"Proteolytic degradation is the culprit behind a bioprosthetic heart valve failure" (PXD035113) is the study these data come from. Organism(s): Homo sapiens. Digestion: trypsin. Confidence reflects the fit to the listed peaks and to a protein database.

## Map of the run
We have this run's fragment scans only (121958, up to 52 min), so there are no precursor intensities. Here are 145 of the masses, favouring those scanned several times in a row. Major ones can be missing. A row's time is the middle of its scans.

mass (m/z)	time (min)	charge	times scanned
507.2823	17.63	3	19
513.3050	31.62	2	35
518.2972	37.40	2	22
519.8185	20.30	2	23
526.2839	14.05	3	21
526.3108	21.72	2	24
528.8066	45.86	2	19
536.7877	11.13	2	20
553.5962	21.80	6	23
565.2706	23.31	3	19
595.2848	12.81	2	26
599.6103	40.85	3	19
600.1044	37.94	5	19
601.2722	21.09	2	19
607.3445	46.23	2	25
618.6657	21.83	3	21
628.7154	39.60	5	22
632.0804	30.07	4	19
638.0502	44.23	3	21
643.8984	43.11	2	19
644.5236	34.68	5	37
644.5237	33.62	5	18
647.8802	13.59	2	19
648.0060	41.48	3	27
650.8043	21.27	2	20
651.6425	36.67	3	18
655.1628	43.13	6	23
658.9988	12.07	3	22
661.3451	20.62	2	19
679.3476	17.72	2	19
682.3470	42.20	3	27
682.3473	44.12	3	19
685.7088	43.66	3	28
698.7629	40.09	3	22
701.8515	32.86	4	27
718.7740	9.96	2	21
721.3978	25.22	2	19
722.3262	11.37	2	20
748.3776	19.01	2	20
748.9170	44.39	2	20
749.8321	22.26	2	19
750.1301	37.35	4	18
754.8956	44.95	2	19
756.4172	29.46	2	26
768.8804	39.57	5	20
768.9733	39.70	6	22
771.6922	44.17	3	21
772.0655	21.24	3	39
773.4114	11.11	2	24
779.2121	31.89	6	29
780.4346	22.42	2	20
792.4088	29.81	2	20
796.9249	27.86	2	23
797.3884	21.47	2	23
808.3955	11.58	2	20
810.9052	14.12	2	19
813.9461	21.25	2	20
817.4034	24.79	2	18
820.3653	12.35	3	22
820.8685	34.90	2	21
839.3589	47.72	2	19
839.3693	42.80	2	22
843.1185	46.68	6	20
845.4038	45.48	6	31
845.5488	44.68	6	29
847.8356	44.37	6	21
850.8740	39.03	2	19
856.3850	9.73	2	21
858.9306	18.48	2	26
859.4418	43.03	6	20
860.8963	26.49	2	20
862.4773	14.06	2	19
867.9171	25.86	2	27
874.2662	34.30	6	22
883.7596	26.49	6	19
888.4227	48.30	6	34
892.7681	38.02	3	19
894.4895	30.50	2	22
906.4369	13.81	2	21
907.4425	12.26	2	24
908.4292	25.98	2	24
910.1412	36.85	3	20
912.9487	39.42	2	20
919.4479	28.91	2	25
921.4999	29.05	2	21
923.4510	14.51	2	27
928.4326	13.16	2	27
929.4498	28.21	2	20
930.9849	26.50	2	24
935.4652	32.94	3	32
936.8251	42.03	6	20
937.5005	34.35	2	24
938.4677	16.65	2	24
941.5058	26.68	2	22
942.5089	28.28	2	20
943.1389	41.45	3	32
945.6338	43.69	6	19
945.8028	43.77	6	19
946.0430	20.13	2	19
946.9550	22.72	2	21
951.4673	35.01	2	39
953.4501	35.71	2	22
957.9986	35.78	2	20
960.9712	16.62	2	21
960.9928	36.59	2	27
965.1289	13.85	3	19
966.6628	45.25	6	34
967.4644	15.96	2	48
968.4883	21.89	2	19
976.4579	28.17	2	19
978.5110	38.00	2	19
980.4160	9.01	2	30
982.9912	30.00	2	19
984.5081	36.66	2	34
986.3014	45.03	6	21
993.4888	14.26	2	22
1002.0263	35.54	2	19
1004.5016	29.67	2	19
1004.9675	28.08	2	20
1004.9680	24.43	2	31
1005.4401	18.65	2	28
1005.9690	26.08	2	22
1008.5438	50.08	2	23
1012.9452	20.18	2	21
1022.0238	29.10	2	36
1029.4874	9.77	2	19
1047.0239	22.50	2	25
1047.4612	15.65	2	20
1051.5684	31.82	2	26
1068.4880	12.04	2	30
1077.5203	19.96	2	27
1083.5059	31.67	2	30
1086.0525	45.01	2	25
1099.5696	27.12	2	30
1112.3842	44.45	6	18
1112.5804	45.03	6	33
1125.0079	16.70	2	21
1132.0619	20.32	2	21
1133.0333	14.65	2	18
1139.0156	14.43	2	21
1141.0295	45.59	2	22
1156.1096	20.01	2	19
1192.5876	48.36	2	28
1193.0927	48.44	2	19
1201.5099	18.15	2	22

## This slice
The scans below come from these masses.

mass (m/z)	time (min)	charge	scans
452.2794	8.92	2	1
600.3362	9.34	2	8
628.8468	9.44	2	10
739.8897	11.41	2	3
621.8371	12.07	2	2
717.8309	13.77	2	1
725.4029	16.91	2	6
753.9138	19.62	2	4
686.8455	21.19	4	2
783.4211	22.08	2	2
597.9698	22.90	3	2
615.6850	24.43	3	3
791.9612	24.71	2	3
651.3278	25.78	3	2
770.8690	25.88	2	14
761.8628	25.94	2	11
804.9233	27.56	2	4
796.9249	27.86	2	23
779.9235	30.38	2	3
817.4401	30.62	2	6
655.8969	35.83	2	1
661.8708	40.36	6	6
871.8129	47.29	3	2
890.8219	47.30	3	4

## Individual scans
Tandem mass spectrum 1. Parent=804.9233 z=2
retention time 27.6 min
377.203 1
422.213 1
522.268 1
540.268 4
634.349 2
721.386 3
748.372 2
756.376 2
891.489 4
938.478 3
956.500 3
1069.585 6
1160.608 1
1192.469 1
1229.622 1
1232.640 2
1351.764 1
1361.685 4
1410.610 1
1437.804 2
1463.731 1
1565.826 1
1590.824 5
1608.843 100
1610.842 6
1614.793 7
Rank 1: RPW(+31.99)NVASLIYETK
Reliability: moderate, 80%
Next best: none close
Ions assigned: 1608.843 (parent), 1069.585 (b9), 1361.685 (b11), 540.268 (y4), 956.500 (b8), 938.478 (b8-H2O), 1232.640 (b10), 756.376 (b6), 377.203 (y3), 422.213 (b7++)

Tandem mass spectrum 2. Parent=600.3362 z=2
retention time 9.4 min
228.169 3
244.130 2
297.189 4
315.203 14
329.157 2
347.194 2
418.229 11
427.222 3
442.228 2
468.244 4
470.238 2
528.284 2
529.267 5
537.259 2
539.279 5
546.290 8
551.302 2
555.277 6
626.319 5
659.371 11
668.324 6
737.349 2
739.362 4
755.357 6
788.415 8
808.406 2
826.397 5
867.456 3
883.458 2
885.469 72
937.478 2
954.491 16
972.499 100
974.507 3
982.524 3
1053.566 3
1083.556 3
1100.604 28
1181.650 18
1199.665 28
Rank 1: VKSPELQAEAK
Reliability: very strong, 99%
Next best: none close
Ions assigned: 972.499 (y9), 885.469 (y8), 1199.665 (parent), 1100.604 (y10), 954.491 (y9-H2O), 315.203 (b3), 418.229 (y4), 659.371 (y6), 788.415 (y7), 546.290 (y5), 668.324 (int(PELQAE)), 529.267 (y5-NH3), 539.279 (int(PELQA)), 468.244 (int(PELQ)), 297.189 (b3-H2O), 1083.556 (y10-NH3), 427.222 (int(SPEL)), 1053.566 (b10), 228.169 (b2), 867.456 (y8-H2O), 982.524 (b9), 528.284 (y5-H2O), 442.228 (int(KSPE)), 347.194 (y3)

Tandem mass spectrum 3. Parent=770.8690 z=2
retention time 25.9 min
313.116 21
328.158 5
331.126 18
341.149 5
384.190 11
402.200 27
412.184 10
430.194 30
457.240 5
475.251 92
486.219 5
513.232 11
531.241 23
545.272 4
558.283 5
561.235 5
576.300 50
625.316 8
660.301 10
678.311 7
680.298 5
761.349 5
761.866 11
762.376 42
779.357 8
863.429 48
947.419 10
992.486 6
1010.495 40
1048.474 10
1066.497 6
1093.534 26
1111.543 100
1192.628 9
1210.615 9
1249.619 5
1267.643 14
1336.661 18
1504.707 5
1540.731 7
Rank 1: DASGVTFTWTPSSGK
Reliability: very strong, 99%
Next best: none close
Ions assigned: 1111.543 (y10), 475.251 (y5), 576.300 (y6), 863.429 (y8), 762.376 (y7), 1010.495 (y9), 430.194 (b5), 402.200 (a5), 1093.534 (y10-H2O), 531.241 (b6), 313.116 (b4-H2O), 1336.661 (y13-H2O), 331.126 (b4), 1267.643 (y12), 761.866 (parent-H2O++), 513.232 (b6-H2O), 412.184 (b5-H2O), 660.301 (b7-H2O), 947.419 (b9-H2O), 1048.474 (b10-H2O), 1210.615 (y11), 779.357 (b8), 625.316 (y12-H2O++), 678.311 (b7), 1540.731 (parent), 992.486 (y9-H2O), 1066.497 (b10), 761.349 (b8-H2O), 457.240 (y5-H2O), 558.283 (y6-H2O), 1249.619 (y12-H2O)

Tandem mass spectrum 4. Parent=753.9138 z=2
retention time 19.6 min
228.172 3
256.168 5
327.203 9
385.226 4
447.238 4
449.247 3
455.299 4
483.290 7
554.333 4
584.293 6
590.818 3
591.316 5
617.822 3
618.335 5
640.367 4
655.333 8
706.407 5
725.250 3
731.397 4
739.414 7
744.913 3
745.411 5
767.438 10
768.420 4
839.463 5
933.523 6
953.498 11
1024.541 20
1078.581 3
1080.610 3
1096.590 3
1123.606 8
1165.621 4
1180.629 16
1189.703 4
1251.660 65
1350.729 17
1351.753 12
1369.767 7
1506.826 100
Rank 1: (+57.02)-VVAGVANALAHKYH
Reliability: strong, 85%
Next best: none close
Ions assigned: 1506.826 (parent), 1251.660 (y12), 1024.541 (y9), 1350.729 (y13), 1180.629 (y11), 1351.753 (b13), 953.498 (y8), 327.203 (b3), 655.333 (y5), 1123.606 (y10), 483.290 (b5), 739.414 (b8), 584.293 (y4), 745.411 (parent-NH3++), 256.168 (b2), 839.463 (y7), 554.333 (b6), 455.299 (a5), 768.420 (y6), 447.238 (y3), 228.172 (a2), 744.913 (parent-H2O++), 617.822 (y12-NH3++), 590.818 (y11++)

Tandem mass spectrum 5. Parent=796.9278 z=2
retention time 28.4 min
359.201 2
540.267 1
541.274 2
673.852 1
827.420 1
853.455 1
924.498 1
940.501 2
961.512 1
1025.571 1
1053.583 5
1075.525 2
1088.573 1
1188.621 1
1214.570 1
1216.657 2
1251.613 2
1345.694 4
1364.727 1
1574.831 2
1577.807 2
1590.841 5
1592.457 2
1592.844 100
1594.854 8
Rank 1: RPW(+15.99)NVASLIYETK
Reliability: very weak, 25%
Next best: RP(+15.99)WNVASLIYETK, very weak, 10%
Ions assigned (first sequence): 1592.844 (parent), 1053.583 (b9), 1345.694 (b11), 940.501 (b8), 1216.657 (b10), 540.267 (y4), 827.420 (b7), 924.498 (y8), 853.455 (y7)

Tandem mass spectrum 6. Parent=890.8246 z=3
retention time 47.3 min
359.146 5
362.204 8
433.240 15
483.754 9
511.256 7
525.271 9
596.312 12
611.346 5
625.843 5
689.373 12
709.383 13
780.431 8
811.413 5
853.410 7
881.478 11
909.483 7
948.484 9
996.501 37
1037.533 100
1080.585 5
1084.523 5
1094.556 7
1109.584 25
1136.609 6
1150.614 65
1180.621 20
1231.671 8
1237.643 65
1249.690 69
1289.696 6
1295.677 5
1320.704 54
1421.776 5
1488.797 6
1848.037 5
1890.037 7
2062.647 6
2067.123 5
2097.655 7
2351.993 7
Rank 1: (+57.02)-LHLETDSLALVALGALDTALYAAGSK
Reliability: very weak, 20%
Next best: LH(+57.02)LETDSLALVALGALDTALYAAGSK, very weak, 10%
Ions assigned (first sequence): 1037.533 (b9), 1249.690 (b11), 1237.643 (y13), 1150.614 (b10), 1320.704 (b12), 996.501 (y10), 1109.584 (y11), 1180.621 (y12), 433.240 (y5), 709.383 (y7), 596.312 (y6), 881.478 (y9), 483.754 (b8++), 948.484 (b8-H2O), 1231.671 (b11-H2O), 780.431 (y8), 362.204 (y4), 853.410 (b7), 1421.776 (y15)

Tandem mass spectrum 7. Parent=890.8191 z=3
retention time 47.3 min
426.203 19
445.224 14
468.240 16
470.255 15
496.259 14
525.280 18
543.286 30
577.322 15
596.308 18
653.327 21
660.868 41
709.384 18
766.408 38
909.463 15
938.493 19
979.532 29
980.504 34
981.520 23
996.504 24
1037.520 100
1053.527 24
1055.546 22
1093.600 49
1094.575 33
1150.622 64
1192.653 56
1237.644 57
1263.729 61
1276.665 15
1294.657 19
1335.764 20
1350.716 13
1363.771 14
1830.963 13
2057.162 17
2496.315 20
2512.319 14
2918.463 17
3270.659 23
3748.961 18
Rank 1: no confident match

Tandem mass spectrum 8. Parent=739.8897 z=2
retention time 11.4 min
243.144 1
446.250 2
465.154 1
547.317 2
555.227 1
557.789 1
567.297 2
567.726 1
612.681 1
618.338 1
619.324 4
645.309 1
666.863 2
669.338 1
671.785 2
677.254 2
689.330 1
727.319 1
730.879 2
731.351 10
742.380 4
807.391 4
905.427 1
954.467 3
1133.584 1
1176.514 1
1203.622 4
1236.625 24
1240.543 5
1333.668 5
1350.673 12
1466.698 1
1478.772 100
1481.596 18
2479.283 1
Rank 1: KNPK(+57.02)FMETVAEK
Reliability: moderate, 75%
Next best: none close
Ions assigned: 1478.772 (parent), 1236.625 (y10), 1350.673 (y11), 1333.668 (y11-NH3), 1203.622 (b10), 807.391 (y7), 954.467 (y8), 730.879 (parent-H2O++), 547.317 (y5), 557.789 (b9-H2O++), 243.144 (b2)

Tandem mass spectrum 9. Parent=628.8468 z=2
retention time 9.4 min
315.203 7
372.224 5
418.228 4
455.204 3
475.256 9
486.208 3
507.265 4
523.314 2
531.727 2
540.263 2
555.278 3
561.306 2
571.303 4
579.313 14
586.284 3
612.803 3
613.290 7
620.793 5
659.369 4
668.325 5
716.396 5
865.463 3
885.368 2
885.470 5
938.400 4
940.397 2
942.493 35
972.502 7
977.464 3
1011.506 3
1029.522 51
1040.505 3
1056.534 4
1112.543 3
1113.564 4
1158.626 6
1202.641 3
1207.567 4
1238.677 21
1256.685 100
Compared with scan 2, the neutral mass is about 57.02 Da heavier. The peaks in common include that scan's b3. Shifted by that mass: scan 2's y4 to 475.256, y6 to 716.396, y8 to 942.493, y9 to 1029.522.
Rank 1: VKSPELQAE(+57.02)AK
Reliability: weak, 60%
Next best: VKSPELQAEAK(+57.02), very weak, 10%
Ions assigned (first sequence): 1256.685 (parent), 1029.522 (y9), 942.493 (y8), 579.313 (y10++), 475.256 (y4), 315.203 (b3), 716.396 (y6), 1011.506 (y9-H2O), 586.284 (y5-NH3)

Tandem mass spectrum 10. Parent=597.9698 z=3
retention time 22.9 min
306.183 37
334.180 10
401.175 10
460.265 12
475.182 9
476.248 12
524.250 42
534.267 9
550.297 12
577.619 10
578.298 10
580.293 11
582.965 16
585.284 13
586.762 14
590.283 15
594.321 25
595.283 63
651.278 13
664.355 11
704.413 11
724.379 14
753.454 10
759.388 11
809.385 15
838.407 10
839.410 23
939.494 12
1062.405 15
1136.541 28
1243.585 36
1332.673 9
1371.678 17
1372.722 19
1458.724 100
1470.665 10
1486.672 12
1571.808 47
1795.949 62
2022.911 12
Rank 1: (+57.02)-YISKYELDKAFSDR
Reliability: strong, 85%
Next best: none close
Ions assigned: 1458.724 (y12), 595.283 (y5), 1571.808 (y13), 524.250 (y4), 306.183 (a2), 1243.585 (y10), 1371.678 (y11), 809.385 (b13++), 476.248 (y8++), 838.407 (y7), 334.180 (b2)

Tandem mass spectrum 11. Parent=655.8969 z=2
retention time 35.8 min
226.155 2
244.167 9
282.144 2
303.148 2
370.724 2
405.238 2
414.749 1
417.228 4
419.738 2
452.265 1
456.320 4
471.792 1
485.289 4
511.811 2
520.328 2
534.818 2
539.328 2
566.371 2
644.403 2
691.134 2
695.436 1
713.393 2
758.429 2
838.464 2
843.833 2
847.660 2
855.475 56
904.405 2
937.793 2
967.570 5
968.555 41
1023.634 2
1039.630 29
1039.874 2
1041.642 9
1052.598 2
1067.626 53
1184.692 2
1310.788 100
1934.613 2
Rank 1: PYRIPLDLVPK
Reliability: very strong, 99%
Next best: none close
Ions assigned: 1310.788 (parent), 855.475 (b7), 1067.626 (b9), 968.555 (b8), 1039.630 (a9), 244.167 (y2), 417.228 (b3), 456.320 (y4), 226.155 (y2-H2O), 370.724 (b6++)

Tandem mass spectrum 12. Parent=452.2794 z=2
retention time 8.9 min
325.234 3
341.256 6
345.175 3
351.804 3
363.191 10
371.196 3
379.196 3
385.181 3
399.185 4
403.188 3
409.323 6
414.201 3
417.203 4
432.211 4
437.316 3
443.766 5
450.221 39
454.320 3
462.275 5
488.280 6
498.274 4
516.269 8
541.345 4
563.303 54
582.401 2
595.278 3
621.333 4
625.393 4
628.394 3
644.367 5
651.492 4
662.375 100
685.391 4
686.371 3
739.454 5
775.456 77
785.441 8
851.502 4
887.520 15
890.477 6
Rank 1: KLVLSSEK
Reliability: strong, 90%
Next best: none close
Ions assigned: 662.375 (y6), 775.456 (y7), 563.303 (y5), 450.221 (y4), 363.191 (y3), 341.256 (b3), 443.766 (parent-NH3++), 644.367 (y6-H2O), 432.211 (y4-H2O), 628.394 (b6), 345.175 (y3-H2O), 437.316 (b4-NH3)

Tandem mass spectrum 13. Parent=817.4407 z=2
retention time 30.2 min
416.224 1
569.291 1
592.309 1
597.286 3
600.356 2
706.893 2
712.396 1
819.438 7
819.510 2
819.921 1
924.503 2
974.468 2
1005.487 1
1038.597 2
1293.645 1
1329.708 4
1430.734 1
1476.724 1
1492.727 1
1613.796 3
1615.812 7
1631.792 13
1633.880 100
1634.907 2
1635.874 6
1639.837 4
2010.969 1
Rank 1: no reliable match

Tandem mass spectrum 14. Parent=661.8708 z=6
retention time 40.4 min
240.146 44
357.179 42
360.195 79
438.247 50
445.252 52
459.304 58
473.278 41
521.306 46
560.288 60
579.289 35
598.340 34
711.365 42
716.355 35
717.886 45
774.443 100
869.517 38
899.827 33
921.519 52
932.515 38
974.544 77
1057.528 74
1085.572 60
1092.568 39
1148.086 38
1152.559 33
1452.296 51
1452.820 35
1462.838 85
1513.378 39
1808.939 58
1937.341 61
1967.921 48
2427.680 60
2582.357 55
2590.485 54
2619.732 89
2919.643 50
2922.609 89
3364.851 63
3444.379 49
Rank 1: SSLSVPYVIVPLKTGLQEVEVKAAVYHHFISDGVRK
Reliability: weak, 60%
Next best: none close
Ions assigned: 774.443 (y7), 360.195 (int(VPY)), 974.544 (y26+++), 459.304 (y4), 2590.485 (b25-H2O), 921.519 (y8), 1452.296 (y26-H2O++), 357.179 (b4-H2O), 473.278 (int(PYVI)), 1092.568 (y19++), 1148.086 (y20-NH3++), 716.355 (b7-H2O)

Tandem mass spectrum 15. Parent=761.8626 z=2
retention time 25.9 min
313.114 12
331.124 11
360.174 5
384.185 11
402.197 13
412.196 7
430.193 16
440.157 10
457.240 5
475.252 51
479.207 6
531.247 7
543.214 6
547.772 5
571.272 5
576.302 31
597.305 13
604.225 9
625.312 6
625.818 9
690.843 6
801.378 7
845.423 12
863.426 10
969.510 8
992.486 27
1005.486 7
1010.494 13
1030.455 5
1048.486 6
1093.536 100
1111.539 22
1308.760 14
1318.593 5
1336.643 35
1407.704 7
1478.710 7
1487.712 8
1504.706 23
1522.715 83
Compared with scan 3, this peptide measures about 18.01 Da lighter. The peaks in common include scan 3's b4, b5, b6, y5 and y6. Shifted by that mass: that scan's b10 to 1048.486, y8 to 845.423, y9 to 992.486, y10 to 1093.536.
Rank 1: DASGVTFT(-18.01)WTPSSGK
Reliability: moderate, 65%
Next best: DASGVT(-18.01)FTWTPSSGK, very weak, 20%
Ions assigned (first sequence): 1093.536 (y10), 1522.715 (parent), 475.252 (y5), 1336.643 (y13), 576.302 (y6), 992.486 (y9), 430.193 (b5), 402.197 (a5), 845.423 (y8), 313.114 (b4-H2O), 331.124 (b4), 625.818 (y12++ 13C), 531.247 (b6), 1407.704 (y14), 1048.486 (b10), 625.312 (y12++), 457.240 (y5-H2O), 1030.455 (b10-H2O)

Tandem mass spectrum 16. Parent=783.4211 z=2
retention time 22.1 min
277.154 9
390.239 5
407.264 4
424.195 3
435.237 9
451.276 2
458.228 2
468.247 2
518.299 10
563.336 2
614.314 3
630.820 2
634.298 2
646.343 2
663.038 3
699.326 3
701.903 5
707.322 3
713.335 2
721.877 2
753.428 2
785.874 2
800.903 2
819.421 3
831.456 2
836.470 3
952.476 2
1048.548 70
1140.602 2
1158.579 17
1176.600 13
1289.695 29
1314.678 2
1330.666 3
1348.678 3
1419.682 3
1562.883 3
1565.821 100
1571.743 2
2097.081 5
Rank 1: YLIQPDSSVKPYR
Reliability: very strong, 99%
Next best: none close
Ions assigned: 1048.548 (y9), 1289.695 (y11), 1158.579 (y10-H2O), 1176.600 (y10), 518.299 (b4), 277.154 (b2), 435.237 (y3), 390.239 (b3), 614.314 (int(PDSSVK)), 836.470 (y7), 819.421 (y7-NH3), 563.336 (y4)

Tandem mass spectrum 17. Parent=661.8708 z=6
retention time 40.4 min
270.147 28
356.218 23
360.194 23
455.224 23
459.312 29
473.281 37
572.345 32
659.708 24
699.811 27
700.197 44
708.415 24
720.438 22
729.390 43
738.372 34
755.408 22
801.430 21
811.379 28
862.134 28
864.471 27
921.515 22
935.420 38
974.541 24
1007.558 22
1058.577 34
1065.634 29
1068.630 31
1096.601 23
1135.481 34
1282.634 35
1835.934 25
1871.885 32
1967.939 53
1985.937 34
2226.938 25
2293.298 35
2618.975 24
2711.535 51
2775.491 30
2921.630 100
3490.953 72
Rank 1: SSLSVPYVIVPLKTGLQEVEVKAAVYHHFISDGVRK
Reliability: weak, 60%
Next best: none close
Ions assigned: 2921.630 (y26), 729.390 (y12++), 473.281 (int(PYVI)), 1058.577 (y9), 572.345 (int(PYVIV)), 459.312 (y4), 270.147 (b3-H2O), 864.471 (y15++), 974.541 (y26+++), 360.194 (int(VPY)), 1007.558 (y27+++), 921.515 (y8)

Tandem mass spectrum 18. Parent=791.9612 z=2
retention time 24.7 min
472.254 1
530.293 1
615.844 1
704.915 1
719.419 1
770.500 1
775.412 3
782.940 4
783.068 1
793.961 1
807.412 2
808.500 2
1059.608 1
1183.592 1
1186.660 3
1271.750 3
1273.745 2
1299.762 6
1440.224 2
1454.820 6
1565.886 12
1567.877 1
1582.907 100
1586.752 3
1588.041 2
Rank 1: RVQLYDLGLQIHK
Reliability: weak, 55%
Next best: none close
Ions assigned: 1582.907 (parent), 1299.762 (b11), 782.940 (parent-H2O++), 775.412 (b6), 1271.750 (a11), 1186.660 (b10), 808.500 (y7), 704.915 (y12-H2O++)

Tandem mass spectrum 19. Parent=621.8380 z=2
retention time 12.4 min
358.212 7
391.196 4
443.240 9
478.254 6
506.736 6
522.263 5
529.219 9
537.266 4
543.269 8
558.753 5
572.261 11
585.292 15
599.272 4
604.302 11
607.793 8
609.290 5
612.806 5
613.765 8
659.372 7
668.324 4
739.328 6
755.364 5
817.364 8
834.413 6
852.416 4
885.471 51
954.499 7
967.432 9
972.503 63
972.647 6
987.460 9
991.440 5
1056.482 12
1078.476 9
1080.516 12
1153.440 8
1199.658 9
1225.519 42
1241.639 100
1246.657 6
Rank 1: VK(+43.01)SPELQAEAK
Reliability: very weak, 20%
Next best: (+43.01)-VKSPELQAEAK, very weak, 15%
Ions assigned (first sequence): 972.503 (y9), 885.471 (y8), 443.240 (y8++), 954.499 (y9-H2O), 659.372 (y6), 358.212 (b3), 668.324 (int(PELQAE))

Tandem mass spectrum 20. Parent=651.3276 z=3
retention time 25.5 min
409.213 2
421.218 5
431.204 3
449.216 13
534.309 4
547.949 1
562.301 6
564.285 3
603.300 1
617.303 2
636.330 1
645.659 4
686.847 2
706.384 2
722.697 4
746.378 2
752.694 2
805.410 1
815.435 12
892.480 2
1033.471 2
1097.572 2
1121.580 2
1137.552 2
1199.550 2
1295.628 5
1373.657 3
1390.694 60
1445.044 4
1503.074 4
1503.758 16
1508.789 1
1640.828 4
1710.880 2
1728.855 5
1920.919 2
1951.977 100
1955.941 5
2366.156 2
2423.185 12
Rank 1: (-18.01)-ELSHLPSLYDYSAYRR
Reliability: very weak, 35%
Next best: none close
Ions assigned: 1951.977 (parent), 1390.694 (y11), 1503.758 (y12), 449.216 (b4), 562.301 (b5), 421.218 (a4), 1640.828 (y13), 534.309 (a5), 645.659 (parent-NH3+++), 1373.657 (y11-NH3), 431.204 (b4-H2O), 1137.552 (b10), 686.847 (y11-H2O++), 746.378 (b7)

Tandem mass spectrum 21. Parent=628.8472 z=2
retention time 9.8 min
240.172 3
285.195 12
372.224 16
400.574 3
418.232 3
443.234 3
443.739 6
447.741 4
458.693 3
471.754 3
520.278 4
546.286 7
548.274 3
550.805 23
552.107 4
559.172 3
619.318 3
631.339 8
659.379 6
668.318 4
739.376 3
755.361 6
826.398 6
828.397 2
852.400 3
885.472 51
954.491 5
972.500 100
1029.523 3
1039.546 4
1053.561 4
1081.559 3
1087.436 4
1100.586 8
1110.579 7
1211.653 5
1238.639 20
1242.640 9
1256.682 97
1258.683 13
Relative to scan 2, this peptide measures about 57.02 Da heavier. Recurring here: that scan's y4, y5, y6, y8, y9 and y10. Moved by the same mass: that scan's b2 to 285.195, b3 to 372.224, b9 to 1039.546, b10 to 1110.579.
Rank 1: (+57.02)-VKSPELQAEAK
Reliability: moderate, 75%
Next best: none close
Ions assigned: 972.500 (y9), 1256.682 (parent), 885.472 (y8), 550.805 (y10++), 372.224 (b3), 285.195 (b2), 1100.586 (y10), 546.286 (y5), 1110.579 (b10), 659.379 (y6), 954.491 (y9-H2O), 1039.546 (b9), 520.278 (b9++), 443.234 (y8++), 418.232 (y4)

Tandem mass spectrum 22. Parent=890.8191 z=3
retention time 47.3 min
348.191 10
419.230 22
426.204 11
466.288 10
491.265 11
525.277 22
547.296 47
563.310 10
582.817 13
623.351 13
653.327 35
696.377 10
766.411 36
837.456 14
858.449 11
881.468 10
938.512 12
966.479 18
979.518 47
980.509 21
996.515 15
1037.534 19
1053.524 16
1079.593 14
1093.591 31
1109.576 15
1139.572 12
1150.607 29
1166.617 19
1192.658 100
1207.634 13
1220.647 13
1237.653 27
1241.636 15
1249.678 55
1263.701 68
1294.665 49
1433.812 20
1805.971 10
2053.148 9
Rank 1: no confident match

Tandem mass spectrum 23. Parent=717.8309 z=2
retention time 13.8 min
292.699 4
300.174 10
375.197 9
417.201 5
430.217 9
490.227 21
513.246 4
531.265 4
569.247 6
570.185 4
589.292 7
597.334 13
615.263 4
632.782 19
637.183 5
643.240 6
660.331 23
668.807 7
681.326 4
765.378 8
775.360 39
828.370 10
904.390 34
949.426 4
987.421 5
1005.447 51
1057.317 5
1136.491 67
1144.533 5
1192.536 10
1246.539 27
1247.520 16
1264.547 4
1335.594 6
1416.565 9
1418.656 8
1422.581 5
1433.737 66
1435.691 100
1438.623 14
Rank 1: VAQMTEDAVDAER
Reliability: very strong, 99%
Next best: none close
Ions assigned: 1136.491 (y10), 1005.447 (y9), 775.360 (y7), 904.390 (y8), 1246.539 (y11-H2O), 660.331 (y6), 490.227 (y4), 632.782 (y11++), 1247.520 (y11-NH3), 828.370 (b8-H2O), 375.197 (y3), 430.217 (b4), 589.292 (y5), 1335.594 (y12), 987.421 (y9-H2O), 1264.547 (y11), 531.265 (b5), 513.246 (b5-H2O)

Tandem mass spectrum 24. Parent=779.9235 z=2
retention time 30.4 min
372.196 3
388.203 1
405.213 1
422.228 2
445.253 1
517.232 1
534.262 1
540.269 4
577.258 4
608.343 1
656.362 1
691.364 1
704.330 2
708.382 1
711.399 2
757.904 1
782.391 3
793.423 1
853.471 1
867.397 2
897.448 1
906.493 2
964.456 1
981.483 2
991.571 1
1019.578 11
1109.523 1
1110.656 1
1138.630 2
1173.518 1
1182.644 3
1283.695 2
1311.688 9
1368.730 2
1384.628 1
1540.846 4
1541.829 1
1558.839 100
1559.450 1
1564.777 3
Rank 1: none found

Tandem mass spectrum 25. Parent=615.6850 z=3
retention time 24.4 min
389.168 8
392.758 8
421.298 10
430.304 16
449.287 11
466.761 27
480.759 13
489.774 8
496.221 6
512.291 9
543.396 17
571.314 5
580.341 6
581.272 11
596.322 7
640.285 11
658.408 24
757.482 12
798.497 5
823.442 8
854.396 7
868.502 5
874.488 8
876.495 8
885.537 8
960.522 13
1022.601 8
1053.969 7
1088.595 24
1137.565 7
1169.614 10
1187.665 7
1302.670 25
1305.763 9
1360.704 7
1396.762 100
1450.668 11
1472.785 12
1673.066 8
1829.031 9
Rank 1: VVLHPNYHQVDIGLIK
Reliability: very strong, 99%
Next best: none close
Ions assigned: 1396.762 (y12), 1302.670 (b11), 658.408 (y6), 543.396 (y5), 430.304 (y4), 960.522 (b8), 480.759 (b8++), 1472.785 (b13), 757.482 (y7), 640.285 (int(PNYHQ)), 449.287 (b4), 1169.614 (b10-H2O), 1022.601 (y9), 885.537 (y8), 823.442 (b7), 868.502 (y8-NH3)

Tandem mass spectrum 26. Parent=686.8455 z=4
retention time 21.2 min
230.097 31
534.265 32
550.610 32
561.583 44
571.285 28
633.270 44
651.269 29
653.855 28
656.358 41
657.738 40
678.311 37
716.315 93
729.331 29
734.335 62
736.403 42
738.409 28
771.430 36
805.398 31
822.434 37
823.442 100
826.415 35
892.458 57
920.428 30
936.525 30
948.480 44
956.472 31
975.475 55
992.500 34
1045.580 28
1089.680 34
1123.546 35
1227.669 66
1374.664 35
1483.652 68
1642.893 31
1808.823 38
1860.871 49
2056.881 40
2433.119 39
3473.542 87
Rank 1: AHYGGFTVQNEANKYQISVNK(+57.02)YR
Reliability: very weak, 35%
Next best: none close
Ions assigned: 823.442 (y6), 716.315 (b7-H2O), 1227.669 (y9), 734.335 (b7), 892.458 (y14++), 633.270 (b6), 736.403 (y5), 1808.823 (b16), 826.415 (y13-H2O++), 534.265 (int(NKYQ)), 956.472 (y15++), 936.525 (y7)

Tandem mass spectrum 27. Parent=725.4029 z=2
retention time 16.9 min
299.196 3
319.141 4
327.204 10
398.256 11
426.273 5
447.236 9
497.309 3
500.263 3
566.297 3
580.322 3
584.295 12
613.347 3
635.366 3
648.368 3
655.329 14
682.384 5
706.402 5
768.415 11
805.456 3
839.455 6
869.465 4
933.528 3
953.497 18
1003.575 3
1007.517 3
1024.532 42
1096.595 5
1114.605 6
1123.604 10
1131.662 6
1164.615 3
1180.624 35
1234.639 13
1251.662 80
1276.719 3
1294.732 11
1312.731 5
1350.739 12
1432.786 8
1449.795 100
Relative to scan 4, this peptide measures about 57.02 Da lighter. Shared peaks include that scan's y6, y7, y8, y9, y10, y11, y12 and y13. Shifted by that mass: that scan's b5 to 426.273, b6 to 497.309, b8 to 682.384, b13 to 1294.732.
Rank 1: VVAGVANALAHKYH
Reliability: very strong, 99%
Next best: none close
Ions assigned: 1449.795 (parent), 1251.662 (y12), 1024.532 (y9), 1180.624 (y11), 953.497 (y8), 655.329 (y5), 1234.639 (y12-NH3), 1350.739 (y13), 584.295 (y4), 1294.732 (b13), 768.415 (y6), 327.204 (b4), 1123.604 (y10), 447.236 (y3), 839.455 (y7), 1131.662 (b12), 426.273 (b5), 682.384 (b8), 319.141 (y2), 497.309 (b6), 1007.517 (y9-NH3), 1276.719 (b13-H2O), 500.263 (int(AHKY)), 1003.575 (b11)

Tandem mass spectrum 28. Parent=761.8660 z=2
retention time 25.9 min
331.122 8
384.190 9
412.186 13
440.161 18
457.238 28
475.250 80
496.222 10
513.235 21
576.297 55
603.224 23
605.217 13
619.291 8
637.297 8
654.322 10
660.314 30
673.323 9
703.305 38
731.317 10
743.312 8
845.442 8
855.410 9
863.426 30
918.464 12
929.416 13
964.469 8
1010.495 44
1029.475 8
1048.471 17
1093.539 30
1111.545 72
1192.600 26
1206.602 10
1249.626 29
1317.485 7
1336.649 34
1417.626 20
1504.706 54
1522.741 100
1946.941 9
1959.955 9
Rank 1: DASGVT(-18.01)FTWTPSSGK
Reliability: very weak, 35%
Next best: none close
Ions assigned: 475.250 (y5), 576.297 (y6), 1010.495 (y9), 1336.649 (y13), 1093.539 (y10), 660.314 (y13-NH3++), 863.426 (y8), 1249.626 (y12), 457.238 (y5-H2O), 1192.600 (y11), 513.235 (b6), 1048.471 (b10), 412.186 (b5-H2O), 929.416 (b9-H2O), 331.122 (b4)

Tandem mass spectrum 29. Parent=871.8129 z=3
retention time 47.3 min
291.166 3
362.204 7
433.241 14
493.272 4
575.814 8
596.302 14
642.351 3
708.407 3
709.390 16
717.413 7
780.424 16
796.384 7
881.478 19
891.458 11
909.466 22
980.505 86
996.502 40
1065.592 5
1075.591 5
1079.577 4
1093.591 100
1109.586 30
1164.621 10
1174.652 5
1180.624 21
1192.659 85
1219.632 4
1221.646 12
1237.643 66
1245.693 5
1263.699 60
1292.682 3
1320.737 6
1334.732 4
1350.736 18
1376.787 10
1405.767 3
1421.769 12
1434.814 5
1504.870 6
Rank 1: LHLETDSLALVALGALDTALYAAGSK
Reliability: very strong, 99%
Next best: none close
Ions assigned: 1093.591 (b10), 980.505 (b9), 1192.659 (b11), 1237.643 (y13), 1263.699 (b12), 996.502 (y10), 1109.586 (y11), 909.466 (b8), 1180.624 (y12), 881.478 (y9), 1350.736 (y14), 709.390 (y7), 780.424 (y8), 596.302 (y6), 433.241 (y5), 1421.769 (y15), 891.458 (b8-H2O), 1376.787 (b13), 717.413 (b14++), 796.384 (b7), 362.204 (y4), 1174.652 (b11-H2O), 1065.592 (a10), 1075.591 (b10-H2O), 1245.693 (b12-H2O), 1219.632 (y13-H2O), 493.272 (b4), 291.166 (y3), 708.407 (b14-H2O++)

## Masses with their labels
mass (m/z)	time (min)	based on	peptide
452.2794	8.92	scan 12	KLVLSSEK
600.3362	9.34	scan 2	VKSPELQAEAK
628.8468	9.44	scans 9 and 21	(+57.02)-VKSPELQAEAK (uncertain)
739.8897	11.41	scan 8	KNPK(+57.02)FMETVAEK (uncertain)
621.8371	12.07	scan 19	VK(+43.01)SPELQAEAK (only a guess)
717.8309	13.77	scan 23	VAQMTEDAVDAER
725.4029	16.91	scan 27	VVAGVANALAHKYH
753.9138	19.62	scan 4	(+57.02)-VVAGVANALAHKYH
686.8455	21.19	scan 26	AHYGGFTVQNEANKYQISVNK(+57.02)YR (only a guess)
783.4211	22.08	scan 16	YLIQPDSSVKPYR
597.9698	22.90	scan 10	(+57.02)-YISKYELDKAFSDR
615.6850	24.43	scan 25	VVLHPNYHQVDIGLIK
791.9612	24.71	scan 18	RVQLYDLGLQIHK (uncertain)
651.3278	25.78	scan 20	(-18.01)-ELSHLPSLYDYSAYRR (only a guess)
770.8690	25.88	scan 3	DASGVTFTWTPSSGK
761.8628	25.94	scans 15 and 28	DASGVTFT(-18.01)WTPSSGK (site uncertain)
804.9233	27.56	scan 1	RPW(+31.99)NVASLIYETK (uncertain)
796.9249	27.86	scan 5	RPW(+15.99)NVASLIYETK (only a guess)
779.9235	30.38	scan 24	not assigned
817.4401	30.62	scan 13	not assigned
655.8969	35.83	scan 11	PYRIPLDLVPK
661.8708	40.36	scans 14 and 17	SSLSVPYVIVPLKTGLQEVEVKAAVYHHFISDGVRK (uncertain)
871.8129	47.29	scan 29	LHLETDSLALVALGALDTALYAAGSK
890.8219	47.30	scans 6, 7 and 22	(+57.02)-LHLETDSLALVALGALDTALYAAGSK (only a guess)